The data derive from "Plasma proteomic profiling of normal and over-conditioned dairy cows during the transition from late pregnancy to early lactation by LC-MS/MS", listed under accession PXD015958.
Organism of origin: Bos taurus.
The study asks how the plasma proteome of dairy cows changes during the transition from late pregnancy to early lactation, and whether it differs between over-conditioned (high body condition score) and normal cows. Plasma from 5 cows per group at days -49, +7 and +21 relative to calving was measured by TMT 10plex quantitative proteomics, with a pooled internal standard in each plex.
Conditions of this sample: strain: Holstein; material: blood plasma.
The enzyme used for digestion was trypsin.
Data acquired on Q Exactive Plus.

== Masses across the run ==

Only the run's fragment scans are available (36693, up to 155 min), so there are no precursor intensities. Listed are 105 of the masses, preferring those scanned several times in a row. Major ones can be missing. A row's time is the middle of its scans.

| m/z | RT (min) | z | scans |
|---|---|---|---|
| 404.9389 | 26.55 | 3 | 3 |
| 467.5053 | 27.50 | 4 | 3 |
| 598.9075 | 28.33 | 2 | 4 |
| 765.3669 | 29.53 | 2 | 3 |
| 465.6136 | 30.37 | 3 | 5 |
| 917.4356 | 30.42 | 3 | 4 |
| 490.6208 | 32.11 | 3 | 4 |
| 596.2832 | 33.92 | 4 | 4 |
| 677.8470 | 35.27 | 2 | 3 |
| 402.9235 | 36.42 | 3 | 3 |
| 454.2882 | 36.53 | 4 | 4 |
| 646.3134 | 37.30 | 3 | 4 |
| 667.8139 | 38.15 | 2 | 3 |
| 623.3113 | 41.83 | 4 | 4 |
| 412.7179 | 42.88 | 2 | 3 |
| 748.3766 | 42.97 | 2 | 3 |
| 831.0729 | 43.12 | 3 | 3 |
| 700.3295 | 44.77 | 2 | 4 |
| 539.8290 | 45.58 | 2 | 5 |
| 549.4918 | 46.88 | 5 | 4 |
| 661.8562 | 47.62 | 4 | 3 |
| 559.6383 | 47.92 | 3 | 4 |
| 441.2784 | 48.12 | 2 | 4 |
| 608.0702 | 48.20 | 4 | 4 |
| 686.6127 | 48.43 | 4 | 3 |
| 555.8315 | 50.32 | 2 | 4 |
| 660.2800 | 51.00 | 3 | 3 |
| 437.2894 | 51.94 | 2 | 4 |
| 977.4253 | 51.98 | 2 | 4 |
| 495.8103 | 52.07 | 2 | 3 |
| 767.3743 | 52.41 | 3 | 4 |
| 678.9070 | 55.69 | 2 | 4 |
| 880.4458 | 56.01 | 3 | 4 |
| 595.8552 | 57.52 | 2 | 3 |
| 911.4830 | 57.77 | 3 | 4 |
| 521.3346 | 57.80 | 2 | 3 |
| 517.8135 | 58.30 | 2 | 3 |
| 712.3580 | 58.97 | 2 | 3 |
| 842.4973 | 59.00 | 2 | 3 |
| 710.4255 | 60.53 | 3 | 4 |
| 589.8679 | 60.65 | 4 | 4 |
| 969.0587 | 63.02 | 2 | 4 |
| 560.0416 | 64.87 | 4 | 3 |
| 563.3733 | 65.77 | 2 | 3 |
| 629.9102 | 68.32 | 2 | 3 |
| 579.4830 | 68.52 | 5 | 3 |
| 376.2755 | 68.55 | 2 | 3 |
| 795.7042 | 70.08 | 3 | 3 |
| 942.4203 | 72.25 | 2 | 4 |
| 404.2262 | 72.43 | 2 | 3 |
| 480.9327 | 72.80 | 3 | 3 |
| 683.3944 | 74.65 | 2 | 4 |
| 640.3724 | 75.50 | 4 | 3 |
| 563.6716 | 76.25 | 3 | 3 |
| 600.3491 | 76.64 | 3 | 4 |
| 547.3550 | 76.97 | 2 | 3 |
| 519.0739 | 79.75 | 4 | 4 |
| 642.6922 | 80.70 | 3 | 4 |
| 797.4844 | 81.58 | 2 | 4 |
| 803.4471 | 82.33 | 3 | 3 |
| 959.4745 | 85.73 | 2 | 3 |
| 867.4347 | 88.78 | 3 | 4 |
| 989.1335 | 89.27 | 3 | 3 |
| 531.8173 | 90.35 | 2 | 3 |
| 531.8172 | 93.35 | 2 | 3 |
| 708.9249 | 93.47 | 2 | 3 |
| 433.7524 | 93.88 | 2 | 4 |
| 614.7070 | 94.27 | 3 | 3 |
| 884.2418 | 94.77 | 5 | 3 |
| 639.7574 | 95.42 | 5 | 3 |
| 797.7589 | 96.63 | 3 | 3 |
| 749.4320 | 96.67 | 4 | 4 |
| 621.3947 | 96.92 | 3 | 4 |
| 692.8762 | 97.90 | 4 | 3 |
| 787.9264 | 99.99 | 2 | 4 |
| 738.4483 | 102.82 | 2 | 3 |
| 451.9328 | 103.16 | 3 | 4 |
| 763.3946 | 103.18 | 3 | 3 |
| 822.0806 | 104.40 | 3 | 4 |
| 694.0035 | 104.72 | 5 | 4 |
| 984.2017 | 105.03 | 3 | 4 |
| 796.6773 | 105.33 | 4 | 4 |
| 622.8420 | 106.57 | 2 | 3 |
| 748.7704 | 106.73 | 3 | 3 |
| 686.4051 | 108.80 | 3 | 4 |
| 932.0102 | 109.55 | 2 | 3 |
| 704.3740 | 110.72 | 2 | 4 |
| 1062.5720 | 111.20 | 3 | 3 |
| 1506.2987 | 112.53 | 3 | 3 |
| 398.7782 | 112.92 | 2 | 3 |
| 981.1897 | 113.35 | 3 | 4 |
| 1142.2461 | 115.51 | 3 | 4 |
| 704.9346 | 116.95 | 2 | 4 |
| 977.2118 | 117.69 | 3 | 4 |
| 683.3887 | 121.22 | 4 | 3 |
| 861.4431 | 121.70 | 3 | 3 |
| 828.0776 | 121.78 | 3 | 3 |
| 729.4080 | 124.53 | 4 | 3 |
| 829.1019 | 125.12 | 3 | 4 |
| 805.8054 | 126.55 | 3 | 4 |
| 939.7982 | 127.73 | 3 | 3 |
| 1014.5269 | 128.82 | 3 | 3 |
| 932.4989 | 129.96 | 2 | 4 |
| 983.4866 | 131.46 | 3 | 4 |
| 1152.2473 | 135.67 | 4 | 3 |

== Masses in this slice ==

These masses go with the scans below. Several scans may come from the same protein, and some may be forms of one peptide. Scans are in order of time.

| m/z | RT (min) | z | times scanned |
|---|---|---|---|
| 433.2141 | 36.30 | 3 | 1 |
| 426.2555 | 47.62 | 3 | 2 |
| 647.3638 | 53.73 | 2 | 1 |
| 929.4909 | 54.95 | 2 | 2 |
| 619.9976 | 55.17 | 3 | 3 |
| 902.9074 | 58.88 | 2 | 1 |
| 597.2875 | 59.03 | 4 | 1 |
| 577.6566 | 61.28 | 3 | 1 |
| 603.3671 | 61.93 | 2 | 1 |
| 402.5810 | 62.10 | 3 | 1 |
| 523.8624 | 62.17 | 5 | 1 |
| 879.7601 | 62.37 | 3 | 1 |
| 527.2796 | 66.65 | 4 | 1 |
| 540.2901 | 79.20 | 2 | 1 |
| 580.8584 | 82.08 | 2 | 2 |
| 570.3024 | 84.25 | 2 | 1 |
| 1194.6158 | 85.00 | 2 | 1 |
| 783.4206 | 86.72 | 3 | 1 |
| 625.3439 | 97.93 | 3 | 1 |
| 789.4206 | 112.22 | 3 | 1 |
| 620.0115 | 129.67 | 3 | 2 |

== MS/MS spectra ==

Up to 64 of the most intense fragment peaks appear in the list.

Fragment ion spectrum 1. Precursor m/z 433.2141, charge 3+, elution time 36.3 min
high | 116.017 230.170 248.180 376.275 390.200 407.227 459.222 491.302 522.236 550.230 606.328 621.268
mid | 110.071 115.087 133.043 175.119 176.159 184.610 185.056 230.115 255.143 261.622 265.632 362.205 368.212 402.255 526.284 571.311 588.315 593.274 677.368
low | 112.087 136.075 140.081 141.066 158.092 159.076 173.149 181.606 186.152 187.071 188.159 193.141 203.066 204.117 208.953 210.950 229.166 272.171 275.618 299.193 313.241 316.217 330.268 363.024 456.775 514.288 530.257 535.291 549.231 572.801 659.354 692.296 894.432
Peak annotations: y1 = 376.275, y2 = 491.302, y3 = 606.328, y4 = 677.368, b1 = 390.200, b2 = 550.230, b3 = 621.268, y3-H2O = 588.315, y4-H2O = 659.354, a1 = 362.205, a2 = 522.236, a3 = 593.274, imm(C(cam)) = 133.043, intact tag = 230.170
Suggested sequence: [+229.1629]-C[+57.0215]C[+57.0215]AADDK[+229.1629]
Posterior probability: 0.99
Lower-ranked matches: nothing close

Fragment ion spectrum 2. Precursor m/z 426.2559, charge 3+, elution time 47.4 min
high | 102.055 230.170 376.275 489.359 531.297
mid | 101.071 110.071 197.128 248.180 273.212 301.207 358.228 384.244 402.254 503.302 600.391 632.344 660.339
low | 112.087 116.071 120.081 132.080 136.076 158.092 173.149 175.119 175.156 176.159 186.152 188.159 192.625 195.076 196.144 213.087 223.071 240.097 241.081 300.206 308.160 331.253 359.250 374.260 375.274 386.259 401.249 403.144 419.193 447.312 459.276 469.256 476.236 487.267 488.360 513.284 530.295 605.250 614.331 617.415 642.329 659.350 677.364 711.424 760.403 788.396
Peak annotations: y1 = 376.275, y2 = 489.359, y3 = 617.415, b1 = 301.207, b2 = 402.254, b3 = 531.297, b4 = 660.339, b5 = 788.396, y1-NH3 = 359.250, y3-NH3 = 600.391, b2-H2O = 384.244, b3-H2O = 513.284, b4-H2O = 642.329, a1 = 273.212, a2 = 374.260, a3 = 503.302, a4 = 632.344, a5 = 760.403, imm(Q) = 101.071, imm(E) = 102.055, intact tag = 230.170
Suggested sequence: [+229.1629]-ATEEQLK[+229.1629]
Posterior probability: 0.99
Lower-ranked matches: nothing close

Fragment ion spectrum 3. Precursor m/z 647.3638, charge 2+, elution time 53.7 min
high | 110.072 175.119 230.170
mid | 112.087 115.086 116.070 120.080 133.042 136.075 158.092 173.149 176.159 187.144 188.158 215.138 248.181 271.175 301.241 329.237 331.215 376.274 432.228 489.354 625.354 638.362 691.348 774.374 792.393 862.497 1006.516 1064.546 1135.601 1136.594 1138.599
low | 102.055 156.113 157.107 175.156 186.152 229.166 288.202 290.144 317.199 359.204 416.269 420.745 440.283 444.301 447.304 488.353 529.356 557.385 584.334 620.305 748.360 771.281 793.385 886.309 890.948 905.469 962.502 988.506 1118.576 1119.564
Peak annotations: y1 = 175.119, y2 = 288.202, y8 = 862.497, b1 = 317.199, b2 = 432.228, b4 = 620.305, b5 = 691.348, b6 = 792.393, b7 = 905.469, b8 = 1006.516, y1-H2O = 157.107, y1-NH3 = 158.092, y2-NH3 = 271.175, b6-H2O = 774.374, b8-H2O = 988.506, precursor-H2O^2 = 638.362, imm(R-NH3) = 112.087, intact tag = 230.170
Suggested sequence: [+229.1629]-SDSTATLTIR
Posterior probability: 0.75
Lower-ranked matches: nothing close

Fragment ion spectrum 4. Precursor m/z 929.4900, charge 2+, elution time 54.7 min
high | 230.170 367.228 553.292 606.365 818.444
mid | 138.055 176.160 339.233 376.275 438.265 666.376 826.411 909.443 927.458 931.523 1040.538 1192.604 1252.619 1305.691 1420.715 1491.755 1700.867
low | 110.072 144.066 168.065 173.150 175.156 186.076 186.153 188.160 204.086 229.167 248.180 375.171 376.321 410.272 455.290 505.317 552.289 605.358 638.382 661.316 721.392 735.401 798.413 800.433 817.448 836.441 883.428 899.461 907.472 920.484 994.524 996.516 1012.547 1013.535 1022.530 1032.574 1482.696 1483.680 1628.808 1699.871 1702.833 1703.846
Peak annotations: y1 = 376.275, y2 = 505.317, y3 = 606.365, y4 = 721.392, y5 = 818.444, y6 = 931.523, y7 = 1032.574, y8 = 1192.604, y9 = 1305.691, y10 = 1420.715, y11 = 1491.755, b1 = 367.228, b2 = 438.265, b3 = 553.292, b4 = 666.376, b5 = 826.411, b6 = 927.458, b7 = 1040.538, b9 = 1252.619, b11 = 1482.696, y5-H2O = 800.433, b6-H2O = 909.443, b7-H2O = 1022.530, a1 = 339.233, a2 = 410.272, a4 = 638.382, a5 = 798.413, a6 = 899.461, a7 = 1012.547, precursor-H2O^2 = 920.484, internal-IC[+57.0215]T = 375.171, imm(H) = 110.072, intact tag = 230.170
Suggested sequence: [+229.1629]-HADIC[+57.0215]TLPDTEK[+229.1629]
Posterior probability: 0.99
Lower-ranked matches: nothing close

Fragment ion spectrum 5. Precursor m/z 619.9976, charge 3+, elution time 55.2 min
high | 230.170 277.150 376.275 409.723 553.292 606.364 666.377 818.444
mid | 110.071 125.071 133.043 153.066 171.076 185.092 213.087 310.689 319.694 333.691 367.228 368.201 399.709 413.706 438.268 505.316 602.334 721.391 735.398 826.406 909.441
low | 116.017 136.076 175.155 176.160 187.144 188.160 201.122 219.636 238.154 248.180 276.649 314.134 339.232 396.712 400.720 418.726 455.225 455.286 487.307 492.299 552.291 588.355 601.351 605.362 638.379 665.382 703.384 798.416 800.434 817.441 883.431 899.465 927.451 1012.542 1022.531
The same neutral mass as scan 4, in a different charge state and at about the same time. Shared peaks include that scan's b4, b5, b6, y1, y2, y3, y4 and y5.
Peak annotations: y1 = 376.275, y2 = 505.316, y3 = 606.364, y4 = 721.391, y5 = 818.444, y5^2 = 409.723, b1 = 367.228, b2 = 438.268, b2^2 = 219.636, b3 = 553.292, b3^2 = 277.150, b4 = 666.377, b4^2 = 333.691, b5 = 826.406, b5^2 = 413.706, b6 = 927.451, y2-H2O = 487.307, y3-H2O = 588.355, y4-H2O = 703.384, y5-H2O = 800.434, y5-H2O^2 = 400.720, b6-H2O = 909.441, b6-H2O^2 = 455.225, b7-H2O = 1022.531, a1 = 339.232, a4 = 638.379, a5 = 798.416, a6 = 899.465, internal-PD-CO = 185.092, internal-PD = 213.087, internal-PDT = 314.134, imm(H) = 110.071, imm(C(cam)) = 133.043, intact tag = 230.170
Suggested sequence: [+229.1629]-HADIC[+57.0215]TLPDTEK[+229.1629]
Posterior probability: 0.99
Lower-ranked matches: nothing close

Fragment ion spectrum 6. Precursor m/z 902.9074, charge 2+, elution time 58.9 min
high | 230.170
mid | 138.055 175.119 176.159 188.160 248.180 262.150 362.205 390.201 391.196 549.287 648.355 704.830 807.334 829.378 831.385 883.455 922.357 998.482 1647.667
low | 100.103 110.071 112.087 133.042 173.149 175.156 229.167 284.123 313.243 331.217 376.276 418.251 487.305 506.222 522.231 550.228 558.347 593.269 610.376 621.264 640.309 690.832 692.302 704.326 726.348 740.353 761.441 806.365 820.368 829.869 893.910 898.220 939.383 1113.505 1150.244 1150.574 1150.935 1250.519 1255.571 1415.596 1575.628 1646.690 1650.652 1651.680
Against scan 1, this peptide measures about 507.18 Da heavier. The peaks in common include that scan's b1, b2 and b3. Moved by the same mass: scan 1's y1 to 883.455 (y5 here), y2 to 998.482 (y6 here), y3 to 1113.505 (y7 here).
Peak annotations: y5 = 883.455, y6 = 998.482, y7 = 1113.505, y9 = 1255.571, y10 = 1415.596, b1 = 390.201, b2 = 550.228, b3 = 621.264, b4 = 692.302, b5 = 807.334, b6 = 922.357, b7^2 = 640.309, b8^2 = 704.830, b9^2 = 740.353, b10^2 = 820.368, a1 = 362.205, a2 = 522.231, a3 = 593.269, precursor-H2O^2 = 893.910, internal-K[+229.1629]EA = 558.347, imm(C(cam)) = 133.042, intact tag = 230.170
Suggested sequence: [+229.1629]-C[+57.0215]C[+57.0215]AADDK[+229.1629]EAC[+57.0215]F
Posterior probability: 0.99
Lower-ranked matches: nothing close

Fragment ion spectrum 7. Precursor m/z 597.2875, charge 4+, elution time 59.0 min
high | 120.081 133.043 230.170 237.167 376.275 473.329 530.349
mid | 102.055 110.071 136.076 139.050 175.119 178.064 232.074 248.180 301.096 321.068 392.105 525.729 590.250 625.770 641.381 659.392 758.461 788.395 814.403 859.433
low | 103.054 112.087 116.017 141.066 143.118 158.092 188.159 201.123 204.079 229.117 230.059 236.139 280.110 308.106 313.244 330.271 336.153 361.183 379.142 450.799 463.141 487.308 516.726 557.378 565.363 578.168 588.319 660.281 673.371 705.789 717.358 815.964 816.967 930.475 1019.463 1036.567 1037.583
Peak annotations: y1 = 376.275, y2 = 473.329, y2^2 = 237.167, y3 = 530.349, y4 = 659.392, y5 = 758.461, b2 = 321.068, b3 = 392.105, b4 = 463.141, b5 = 578.168, b7^2 = 525.729, b8^2 = 590.250, b9^2 = 625.770, b10^2 = 705.789, y4-H2O = 641.381, b7-H2O^2 = 516.726, a1 = 133.043, internal-VE-CO = 201.123, internal-C[+57.0215]A-CO = 204.079, internal-VE = 229.117, internal-C[+57.0215]A = 232.074, internal-C[+57.0215]F-CO = 280.110, internal-C[+57.0215]F = 308.106, internal-AC[+57.0215]F = 379.142, internal-K[+229.1629]E = 487.308, internal-DDK[+229.1629] = 588.319, internal-DK[+229.1629]EA = 673.371, internal-DDK[+229.1629]E = 717.358, imm(E) = 102.055, imm(F) = 120.081, intact tag = 230.170
Suggested sequence: C[+57.0215]C[+57.0215]AADDK[+229.1629]EAC[+57.0215]FAVEGPK[+229.1629]
Posterior probability: 0.99
Lower-ranked matches: nothing close

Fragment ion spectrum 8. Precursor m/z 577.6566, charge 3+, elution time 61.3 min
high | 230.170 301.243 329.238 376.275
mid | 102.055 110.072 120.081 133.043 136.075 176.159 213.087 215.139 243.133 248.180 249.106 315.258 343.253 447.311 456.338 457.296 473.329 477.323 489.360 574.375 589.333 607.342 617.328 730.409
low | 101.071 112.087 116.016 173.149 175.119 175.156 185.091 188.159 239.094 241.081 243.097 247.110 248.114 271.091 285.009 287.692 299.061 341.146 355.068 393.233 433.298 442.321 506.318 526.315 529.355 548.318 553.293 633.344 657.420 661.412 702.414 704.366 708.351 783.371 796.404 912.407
Peak annotations: y1 = 376.275, y2 = 477.323, y3 = 574.375, y3^2 = 287.692, y4 = 661.412, b1 = 343.253, b2 = 457.296, b3 = 617.328, b4 = 730.409, a1 = 315.258, a3 = 589.333, a4 = 702.414, internal-PDQ = 341.146, imm(Q) = 101.071, imm(C(cam)) = 133.043, intact tag = 230.170
Suggested sequence: [+229.1629]-INC[+57.0215]IPDQSPTK[+229.1629]
Posterior probability: 0.99
Lower-ranked matches: nothing close

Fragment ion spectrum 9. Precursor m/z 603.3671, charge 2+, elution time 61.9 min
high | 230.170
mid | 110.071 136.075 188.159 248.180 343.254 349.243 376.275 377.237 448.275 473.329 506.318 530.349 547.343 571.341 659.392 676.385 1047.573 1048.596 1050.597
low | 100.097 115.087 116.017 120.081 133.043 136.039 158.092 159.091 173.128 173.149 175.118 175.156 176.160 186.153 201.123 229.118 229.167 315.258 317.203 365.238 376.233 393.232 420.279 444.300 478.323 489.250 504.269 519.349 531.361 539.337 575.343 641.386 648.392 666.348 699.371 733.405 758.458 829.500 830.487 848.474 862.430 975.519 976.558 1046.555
Against scan 7, this peptide measures about 1180.40 Da lighter. Shared peaks include that scan's y1, y2, y3, y4 and y5.
Peak annotations: y1 = 376.275, y2 = 473.329, y3 = 530.349, y4 = 659.392, y5 = 758.458, y6 = 829.500, b1 = 377.237, b2 = 448.275, b3 = 547.343, b4 = 676.385, b5 = 733.405, y4-H2O = 641.386, a1 = 349.243, a2 = 420.279, a3 = 519.349, a4 = 648.392, imm(F) = 120.081, intact tag = 230.170
Suggested sequence: [+229.1629]-FAVEGPK[+229.1629]
Posterior probability: 0.99
Lower-ranked matches: nothing close

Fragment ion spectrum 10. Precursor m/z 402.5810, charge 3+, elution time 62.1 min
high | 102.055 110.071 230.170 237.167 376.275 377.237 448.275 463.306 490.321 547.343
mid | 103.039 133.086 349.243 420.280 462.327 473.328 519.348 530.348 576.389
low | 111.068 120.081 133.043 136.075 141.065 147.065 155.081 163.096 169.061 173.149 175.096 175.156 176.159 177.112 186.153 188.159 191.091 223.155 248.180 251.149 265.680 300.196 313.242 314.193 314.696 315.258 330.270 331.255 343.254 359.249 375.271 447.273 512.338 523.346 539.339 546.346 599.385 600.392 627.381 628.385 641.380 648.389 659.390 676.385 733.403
The same neutral mass as scan 9, in a different charge state and at about the same time. Shared peaks include scan 9's b2, b3, b4, b5, y1, y2, y3 and y4.
Peak annotations: y1 = 376.275, y2 = 473.328, y2^2 = 237.167, y3 = 530.348, y3^2 = 265.680, y4 = 659.390, b1 = 377.237, b2 = 448.275, b3 = 547.343, b4 = 676.385, b5 = 733.403, y1-NH3 = 359.249, y3-H2O = 512.338, y4-H2O = 641.380, a1 = 349.243, a2 = 420.280, a3 = 519.348, a4 = 648.389, internal-GP = 155.081, imm(E) = 102.055, imm(F) = 120.081, intact tag = 230.170
Suggested sequence: [+229.1629]-FAVEGPK[+229.1629]
Posterior probability: 0.99
Lower-ranked matches: nothing close

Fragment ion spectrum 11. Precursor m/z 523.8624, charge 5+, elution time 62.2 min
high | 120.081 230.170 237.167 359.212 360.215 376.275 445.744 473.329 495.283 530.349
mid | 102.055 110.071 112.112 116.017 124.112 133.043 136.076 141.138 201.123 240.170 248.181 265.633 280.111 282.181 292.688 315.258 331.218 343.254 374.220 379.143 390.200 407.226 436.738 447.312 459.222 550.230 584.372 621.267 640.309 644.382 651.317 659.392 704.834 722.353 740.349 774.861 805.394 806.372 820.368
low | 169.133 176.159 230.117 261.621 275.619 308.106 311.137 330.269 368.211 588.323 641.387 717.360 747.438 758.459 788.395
Against scan 7, the neutral mass is about 229.15 Da heavier. Recurring here: scan 7's y1, y2, y2^2, y3, y4 and y5. Moved by the same mass, divided by the ion's charge: scan 7's b2 to 550.230, b3 to 621.267, b7^2 to 640.309, b8^2 to 704.834, b9^2 to 740.349.
Peak annotations: y1 = 376.275, y2 = 473.329, y2^2 = 237.167, y3 = 530.349, y4 = 659.392, y5 = 758.459, b1 = 390.200, b2 = 550.230, b3 = 621.267, b7^2 = 640.309, b8^2 = 704.834, b9^2 = 740.349, b10^2 = 820.368, y4-H2O = 641.387, internal-AC[+57.0215]F = 379.143, internal-DDK[+229.1629]E = 717.360, imm(E) = 102.055, imm(F) = 120.081, imm(C(cam)) = 133.043, intact tag = 230.170
Suggested sequence: [+229.1629]-C[+57.0215]C[+57.0215]AADDK[+229.1629]EAC[+57.0215]FAVEGPK[+229.1629]
Posterior probability: 0.99
Lower-ranked matches: nothing close

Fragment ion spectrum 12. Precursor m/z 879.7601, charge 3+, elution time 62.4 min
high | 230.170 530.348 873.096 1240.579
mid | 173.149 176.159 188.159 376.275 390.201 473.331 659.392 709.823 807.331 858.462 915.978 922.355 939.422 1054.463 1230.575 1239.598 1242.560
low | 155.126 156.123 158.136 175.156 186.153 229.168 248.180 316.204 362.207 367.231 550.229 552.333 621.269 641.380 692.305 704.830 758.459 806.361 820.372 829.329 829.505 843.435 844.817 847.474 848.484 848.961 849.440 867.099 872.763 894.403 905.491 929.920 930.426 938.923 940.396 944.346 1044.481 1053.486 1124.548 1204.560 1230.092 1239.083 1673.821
Peak annotations: -
Suggested sequence: no peptide assigned

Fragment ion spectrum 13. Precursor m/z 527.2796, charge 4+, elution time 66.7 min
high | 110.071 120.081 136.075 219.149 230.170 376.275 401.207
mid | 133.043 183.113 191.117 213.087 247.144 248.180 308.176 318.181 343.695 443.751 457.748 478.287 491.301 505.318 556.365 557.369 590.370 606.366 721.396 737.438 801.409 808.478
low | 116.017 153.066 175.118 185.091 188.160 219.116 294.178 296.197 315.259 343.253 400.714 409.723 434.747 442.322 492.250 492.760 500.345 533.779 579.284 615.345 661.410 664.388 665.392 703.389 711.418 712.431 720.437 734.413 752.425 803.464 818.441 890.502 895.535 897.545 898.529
Compared with scan 5, this peptide measures about 248.12 Da heavier. Shared peaks include scan 5's y1, y2, y3, y4, y5 and y5^2. Shifted by that mass, divided by the ion's charge: that scan's b1 to 615.345 (b3 here), b2^2 to 343.695 (b4^2 here), b3 to 801.409 (b5 here), b3^2 to 401.207 (b5^2 here), b4^2 to 457.748 (b6^2 here).
Peak annotations: y1 = 376.275, y2 = 505.318, y3 = 606.366, y4 = 721.396, y5 = 818.441, y5^2 = 409.723, b2 = 478.287, b3 = 615.345, b3^2 = 308.176, b4^2 = 343.695, b5 = 801.409, b5^2 = 401.207, b6^2 = 457.748, b8-H2O^2 = 579.284, internal-PD-CO = 185.091, internal-PD = 213.087, imm(H) = 110.071, imm(F) = 120.081, imm(C(cam)) = 133.043, intact tag = 230.170
Suggested sequence: [+229.1629]-TFHADIC[+57.0215]TLPDTEK[+229.1629]
Posterior probability: 0.99
Lower-ranked matches: nothing close

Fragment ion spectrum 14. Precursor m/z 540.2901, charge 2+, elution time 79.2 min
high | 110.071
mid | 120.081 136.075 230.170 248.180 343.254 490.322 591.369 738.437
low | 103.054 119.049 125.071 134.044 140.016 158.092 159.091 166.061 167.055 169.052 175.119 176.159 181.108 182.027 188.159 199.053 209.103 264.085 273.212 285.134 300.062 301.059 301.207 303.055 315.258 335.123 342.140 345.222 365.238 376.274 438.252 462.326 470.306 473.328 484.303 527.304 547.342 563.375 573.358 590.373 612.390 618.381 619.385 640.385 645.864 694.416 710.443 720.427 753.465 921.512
Peak annotations: y1 = 134.044, y3 = 342.140, b1 = 343.254, b2 = 490.322, b3 = 591.369, b4 = 738.437, b5^2 = 438.252, b3-H2O = 573.358, b4-H2O = 720.427, a1 = 315.258, a2 = 462.326, a3 = 563.375, a4 = 710.443, internal-HA-CO = 181.108, internal-HA = 209.103, internal-FH = 285.134, imm(H) = 110.071, imm(F) = 120.081, intact tag = 230.170
Suggested sequence: [+229.1629]-LFTFHAD
Posterior probability: 0.95
Lower-ranked matches: nothing close

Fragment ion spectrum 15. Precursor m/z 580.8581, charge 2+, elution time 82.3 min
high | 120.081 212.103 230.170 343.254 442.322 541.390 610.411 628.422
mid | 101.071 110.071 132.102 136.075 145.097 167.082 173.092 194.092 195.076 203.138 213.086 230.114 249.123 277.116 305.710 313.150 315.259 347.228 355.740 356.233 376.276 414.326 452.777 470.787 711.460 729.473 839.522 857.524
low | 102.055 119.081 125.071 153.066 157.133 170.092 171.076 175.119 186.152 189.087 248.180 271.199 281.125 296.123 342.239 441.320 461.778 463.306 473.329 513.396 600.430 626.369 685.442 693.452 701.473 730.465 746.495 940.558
Peak annotations: y1 = 132.102, y2 = 203.138, b1 = 343.254, b2 = 442.322, b3 = 541.390, b4 = 628.422, b5 = 729.473, b6 = 857.524, b4-H2O = 610.411, b5-H2O = 711.460, b6-H2O = 839.522, b7-H2O = 940.558, a1 = 315.259, a2 = 414.326, a3 = 513.396, a4 = 600.430, a5 = 701.473, internal-TA-CO = 145.097, internal-ST-H2O = 171.076, internal-TA = 173.092, internal-ST = 189.087, internal-TQ-H2O = 212.103, internal-TQ = 230.114, imm(Q) = 101.071, intact tag = 230.170
Suggested sequence: [+229.1629]-LVVSTQTAL
Posterior probability: 0.99
Lower-ranked matches: nothing close

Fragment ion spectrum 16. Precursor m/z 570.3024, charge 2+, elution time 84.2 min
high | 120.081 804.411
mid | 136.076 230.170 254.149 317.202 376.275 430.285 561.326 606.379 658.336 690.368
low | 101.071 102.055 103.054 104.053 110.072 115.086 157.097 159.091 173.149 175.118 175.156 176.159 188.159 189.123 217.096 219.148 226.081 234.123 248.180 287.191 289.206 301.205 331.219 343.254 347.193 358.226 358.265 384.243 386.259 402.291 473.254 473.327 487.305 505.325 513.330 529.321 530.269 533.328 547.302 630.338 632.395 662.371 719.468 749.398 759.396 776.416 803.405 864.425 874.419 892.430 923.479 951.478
Peak annotations: y2 = 189.123, b1 = 331.219, b2 = 430.285, b3 = 561.326, b4 = 690.368, b5 = 804.411, b6 = 951.478, a2 = 402.291, a3 = 533.328, a4 = 662.371, a5 = 776.416, a6 = 923.479, imm(E) = 102.055, imm(M) = 104.053, imm(F) = 120.081, intact tag = 230.170
Suggested sequence: [+229.1629]-TVMENFVA
Posterior probability: 0.98
Lower-ranked matches: nothing close

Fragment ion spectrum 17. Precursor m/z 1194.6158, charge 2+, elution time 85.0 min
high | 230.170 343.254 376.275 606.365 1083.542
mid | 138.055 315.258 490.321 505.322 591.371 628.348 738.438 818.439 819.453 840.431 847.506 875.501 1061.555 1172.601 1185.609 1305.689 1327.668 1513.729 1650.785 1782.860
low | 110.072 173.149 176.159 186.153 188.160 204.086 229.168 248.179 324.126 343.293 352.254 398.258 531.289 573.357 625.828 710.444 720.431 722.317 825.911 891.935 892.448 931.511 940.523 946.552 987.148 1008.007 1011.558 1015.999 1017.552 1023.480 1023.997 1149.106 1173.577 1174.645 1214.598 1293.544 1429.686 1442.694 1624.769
Compared with scan 13, the neutral mass is about 282.13 Da heavier. Recurring here: scan 13's y1, y2 and y3.
Peak annotations: y1 = 376.275, y2 = 505.322, y3 = 606.365, y5 = 840.431, y8 = 1214.598, y9 = 1327.668, y10 = 1442.694, y11 = 1513.729, y12 = 1650.785, y12^2 = 825.911, y15^2 = 1023.480, b1 = 343.254, b2 = 490.321, b3 = 591.371, b4 = 738.438, b5 = 875.501, b6 = 946.552, b7 = 1061.555, b8 = 1174.645, b13 = 1782.860, b13^2 = 891.935, b3-H2O = 573.357, b4-H2O = 720.431, a1 = 315.258, a4 = 710.444, a5 = 847.506, precursor-H2O^2 = 1185.609, imm(H) = 110.072, intact tag = 230.170
Suggested sequence: [+229.1629]-LFTFHADIC[+57.0215]TLPDTEK[+229.1629], carrying a sodium ion in place of a proton (+21.982 Da) at an undetermined site
Posterior probability: 0.90
Lower-ranked matches: nothing close

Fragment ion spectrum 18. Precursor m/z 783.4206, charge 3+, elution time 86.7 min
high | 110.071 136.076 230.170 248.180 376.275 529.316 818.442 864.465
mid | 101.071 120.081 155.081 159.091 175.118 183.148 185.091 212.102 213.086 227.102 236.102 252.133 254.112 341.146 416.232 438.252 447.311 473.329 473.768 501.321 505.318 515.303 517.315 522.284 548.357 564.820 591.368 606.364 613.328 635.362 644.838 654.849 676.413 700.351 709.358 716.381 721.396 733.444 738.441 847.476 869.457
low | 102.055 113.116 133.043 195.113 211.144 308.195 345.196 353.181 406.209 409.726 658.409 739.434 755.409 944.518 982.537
Against scan 17, this peptide measures about 39.98 Da lighter. Shared peaks include that scan's b3, b4, y1, y2 and y3.
Peak annotations: y1 = 376.275, y2 = 505.318, y3 = 606.364, y4 = 721.396, y5 = 818.442, y5^2 = 409.726, b3 = 591.368, b4 = 738.441, b5^2 = 438.252, b6^2 = 473.768, b7^2 = 522.284, b10^2 = 709.358, y9-NH3^2 = 644.838, b10-H2O^2 = 700.351, imm(E) = 102.055, imm(H) = 110.071, imm(F) = 120.081, imm(C(cam)) = 133.043, intact tag = 230.170
Suggested sequence: [+229.1629]-LFTFHAD[-18.0106]IC[+57.0215]TLPDTEK[+229.1629]
Posterior probability: 0.70
Lower-ranked matches: [+229.1629]-LFTFHADIC[+57.0215]T[-18.0106]LPDTEK[+229.1629] (prob. 0.20)
These differ only in where the modification sits.

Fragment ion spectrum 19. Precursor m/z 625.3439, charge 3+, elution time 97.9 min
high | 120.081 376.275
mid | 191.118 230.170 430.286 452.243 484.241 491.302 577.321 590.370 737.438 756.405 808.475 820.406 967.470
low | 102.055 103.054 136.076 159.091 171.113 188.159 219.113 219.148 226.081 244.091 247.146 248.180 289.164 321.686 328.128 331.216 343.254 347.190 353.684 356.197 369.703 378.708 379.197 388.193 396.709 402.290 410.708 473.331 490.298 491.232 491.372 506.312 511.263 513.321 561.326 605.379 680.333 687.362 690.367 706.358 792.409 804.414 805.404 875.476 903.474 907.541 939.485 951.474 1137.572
Peak annotations: y1 = 376.275, y2 = 491.302, y3 = 590.370, y4 = 737.438, y5 = 808.475, y6 = 907.541, b1 = 331.216, b2 = 430.286, b3 = 577.321, b4 = 706.358, b5 = 820.406, b6 = 967.470, b8 = 1137.572, b3-CH4SO = 513.321, b5-CH4SO = 756.405, b6-CH4SO = 903.474, a2 = 402.290, a5 = 792.409, a6 = 939.485, internal-VA = 171.113, internal-AF-CO = 191.118, internal-AF = 219.113, internal-FV-CO = 219.148, internal-EN-H2O = 226.081, internal-EN = 244.091, internal-FV = 247.146, imm(E) = 102.055, imm(F) = 120.081, intact tag = 230.170
Suggested sequence: [+229.1629]-TVM[+15.9949]ENFVAFVDK[+229.1629]
Posterior probability: 0.99
Lower-ranked matches: nothing close

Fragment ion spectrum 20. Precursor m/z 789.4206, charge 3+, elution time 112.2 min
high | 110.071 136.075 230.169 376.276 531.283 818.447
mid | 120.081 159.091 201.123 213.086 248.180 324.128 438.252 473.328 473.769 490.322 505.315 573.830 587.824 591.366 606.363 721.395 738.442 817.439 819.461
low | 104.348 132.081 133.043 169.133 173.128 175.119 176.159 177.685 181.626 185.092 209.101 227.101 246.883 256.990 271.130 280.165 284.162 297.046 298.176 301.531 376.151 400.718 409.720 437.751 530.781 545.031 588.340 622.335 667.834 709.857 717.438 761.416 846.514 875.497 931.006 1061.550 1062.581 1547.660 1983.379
Compared with scan 17, the neutral mass is about 21.98 Da lighter. Recurring here: that scan's b2, b3, b4, b5, b7, y1, y2 and y3. Moved by the same mass: that scan's y5 to 818.447.
Peak annotations: y1 = 376.276, y2 = 505.315, y3 = 606.363, y4 = 721.395, y5 = 818.447, y5^2 = 409.720, b2 = 490.322, b3 = 591.366, b4 = 738.442, b5 = 875.497, b5^2 = 438.252, b6^2 = 473.769, b7 = 1061.550, b7^2 = 531.283, b8^2 = 587.824, b9^2 = 667.834, y5-H2O^2 = 400.718, internal-PD-CO = 185.092, internal-HA = 209.101, internal-PD = 213.086, internal-HAD = 324.128, imm(H) = 110.071, imm(F) = 120.081, imm(C(cam)) = 133.043, intact tag = 230.169
Suggested sequence: [+229.1629]-LFTFHADIC[+57.0215]TLPDTEK[+229.1629]
Posterior probability: 0.99
Lower-ranked matches: nothing close

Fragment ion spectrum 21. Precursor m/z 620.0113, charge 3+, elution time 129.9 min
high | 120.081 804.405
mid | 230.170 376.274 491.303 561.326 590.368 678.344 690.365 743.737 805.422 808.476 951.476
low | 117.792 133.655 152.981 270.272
Relative to scan 19, the neutral mass is about 16.00 Da lighter. Recurring here: that scan's y1, y2, y3 and y5. Moved by the same mass: that scan's b3 to 561.326, b4 to 690.365, b5 to 804.405, b6 to 951.476.
Peak annotations: y1 = 376.274, y2 = 491.303, y3 = 590.368, y5 = 808.476, b3 = 561.326, b4 = 690.365, b5 = 804.405, b6 = 951.476, imm(F) = 120.081, intact tag = 230.170
Suggested sequence: [+229.1629]-TVMENFVAFVDK[+229.1629]
Posterior probability: 0.99
Lower-ranked matches: nothing close

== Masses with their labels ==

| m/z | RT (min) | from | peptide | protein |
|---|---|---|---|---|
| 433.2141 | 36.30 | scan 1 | [+229.1629]-C[+57.0215]C[+57.0215]AADDK[+229.1629] | ALB |
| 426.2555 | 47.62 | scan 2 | [+229.1629]-ATEEQLK[+229.1629] | ALB (or a close relative) |
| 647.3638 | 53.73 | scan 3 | [+229.1629]-SDSTATLTIR (uncertain) | - |
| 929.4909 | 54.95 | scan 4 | [+229.1629]-HADIC[+57.0215]TLPDTEK[+229.1629] | ALB |
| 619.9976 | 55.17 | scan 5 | [+229.1629]-HADIC[+57.0215]TLPDTEK[+229.1629] | ALB |
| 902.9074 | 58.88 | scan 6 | [+229.1629]-C[+57.0215]C[+57.0215]AADDK[+229.1629]EAC[+57.0215]F | ALB |
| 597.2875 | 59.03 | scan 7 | C[+57.0215]C[+57.0215]AADDK[+229.1629]EAC[+57.0215]FAVEGPK[+229.1629] | ALB |
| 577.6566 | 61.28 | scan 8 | [+229.1629]-INC[+57.0215]IPDQSPTK[+229.1629] | MGAM |
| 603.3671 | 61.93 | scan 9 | [+229.1629]-FAVEGPK[+229.1629] | ALB |
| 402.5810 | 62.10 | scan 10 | [+229.1629]-FAVEGPK[+229.1629] | ALB |
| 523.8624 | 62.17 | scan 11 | [+229.1629]-C[+57.0215]C[+57.0215]AADDK[+229.1629]EAC[+57.0215]FAVEGPK[+229.1629] | ALB |
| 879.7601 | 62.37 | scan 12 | not assigned | - |
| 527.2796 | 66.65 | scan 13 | [+229.1629]-TFHADIC[+57.0215]TLPDTEK[+229.1629] | ALB |
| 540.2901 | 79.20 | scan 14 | [+229.1629]-LFTFHAD | ALB (or a close relative) |
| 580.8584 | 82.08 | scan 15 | [+229.1629]-LVVSTQTAL | ALB |
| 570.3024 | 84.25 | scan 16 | [+229.1629]-TVMENFVA | ALB |
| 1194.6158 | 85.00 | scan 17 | [+229.1629]-LFTFHADIC[+57.0215]TLPDTEK[+229.1629] plus a sodium ion in place of a proton (+21.982 Da), site not determined | ALB |
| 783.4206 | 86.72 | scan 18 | [+229.1629]-LFTFHAD[-18.0106]IC[+57.0215]TLPDTEK[+229.1629] (site uncertain) | ALB |
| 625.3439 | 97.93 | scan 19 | [+229.1629]-TVM[+15.9949]ENFVAFVDK[+229.1629] | ALB |
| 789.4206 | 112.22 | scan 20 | [+229.1629]-LFTFHADIC[+57.0215]TLPDTEK[+229.1629] | ALB |
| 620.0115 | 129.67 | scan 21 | [+229.1629]-TVMENFVAFVDK[+229.1629] | ALB |

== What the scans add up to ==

- Scans 1, 2, 4, 5, 6, 7, 9, 10, 11, 13, 14, 15, 16, 17, 18, 19, 20 and 21: 12 peptides of Albumin (ALB, P02769). These scans cover residues 529-544 and 562-606 of its 607 residues. 2 of the peptides could also come from a close relative.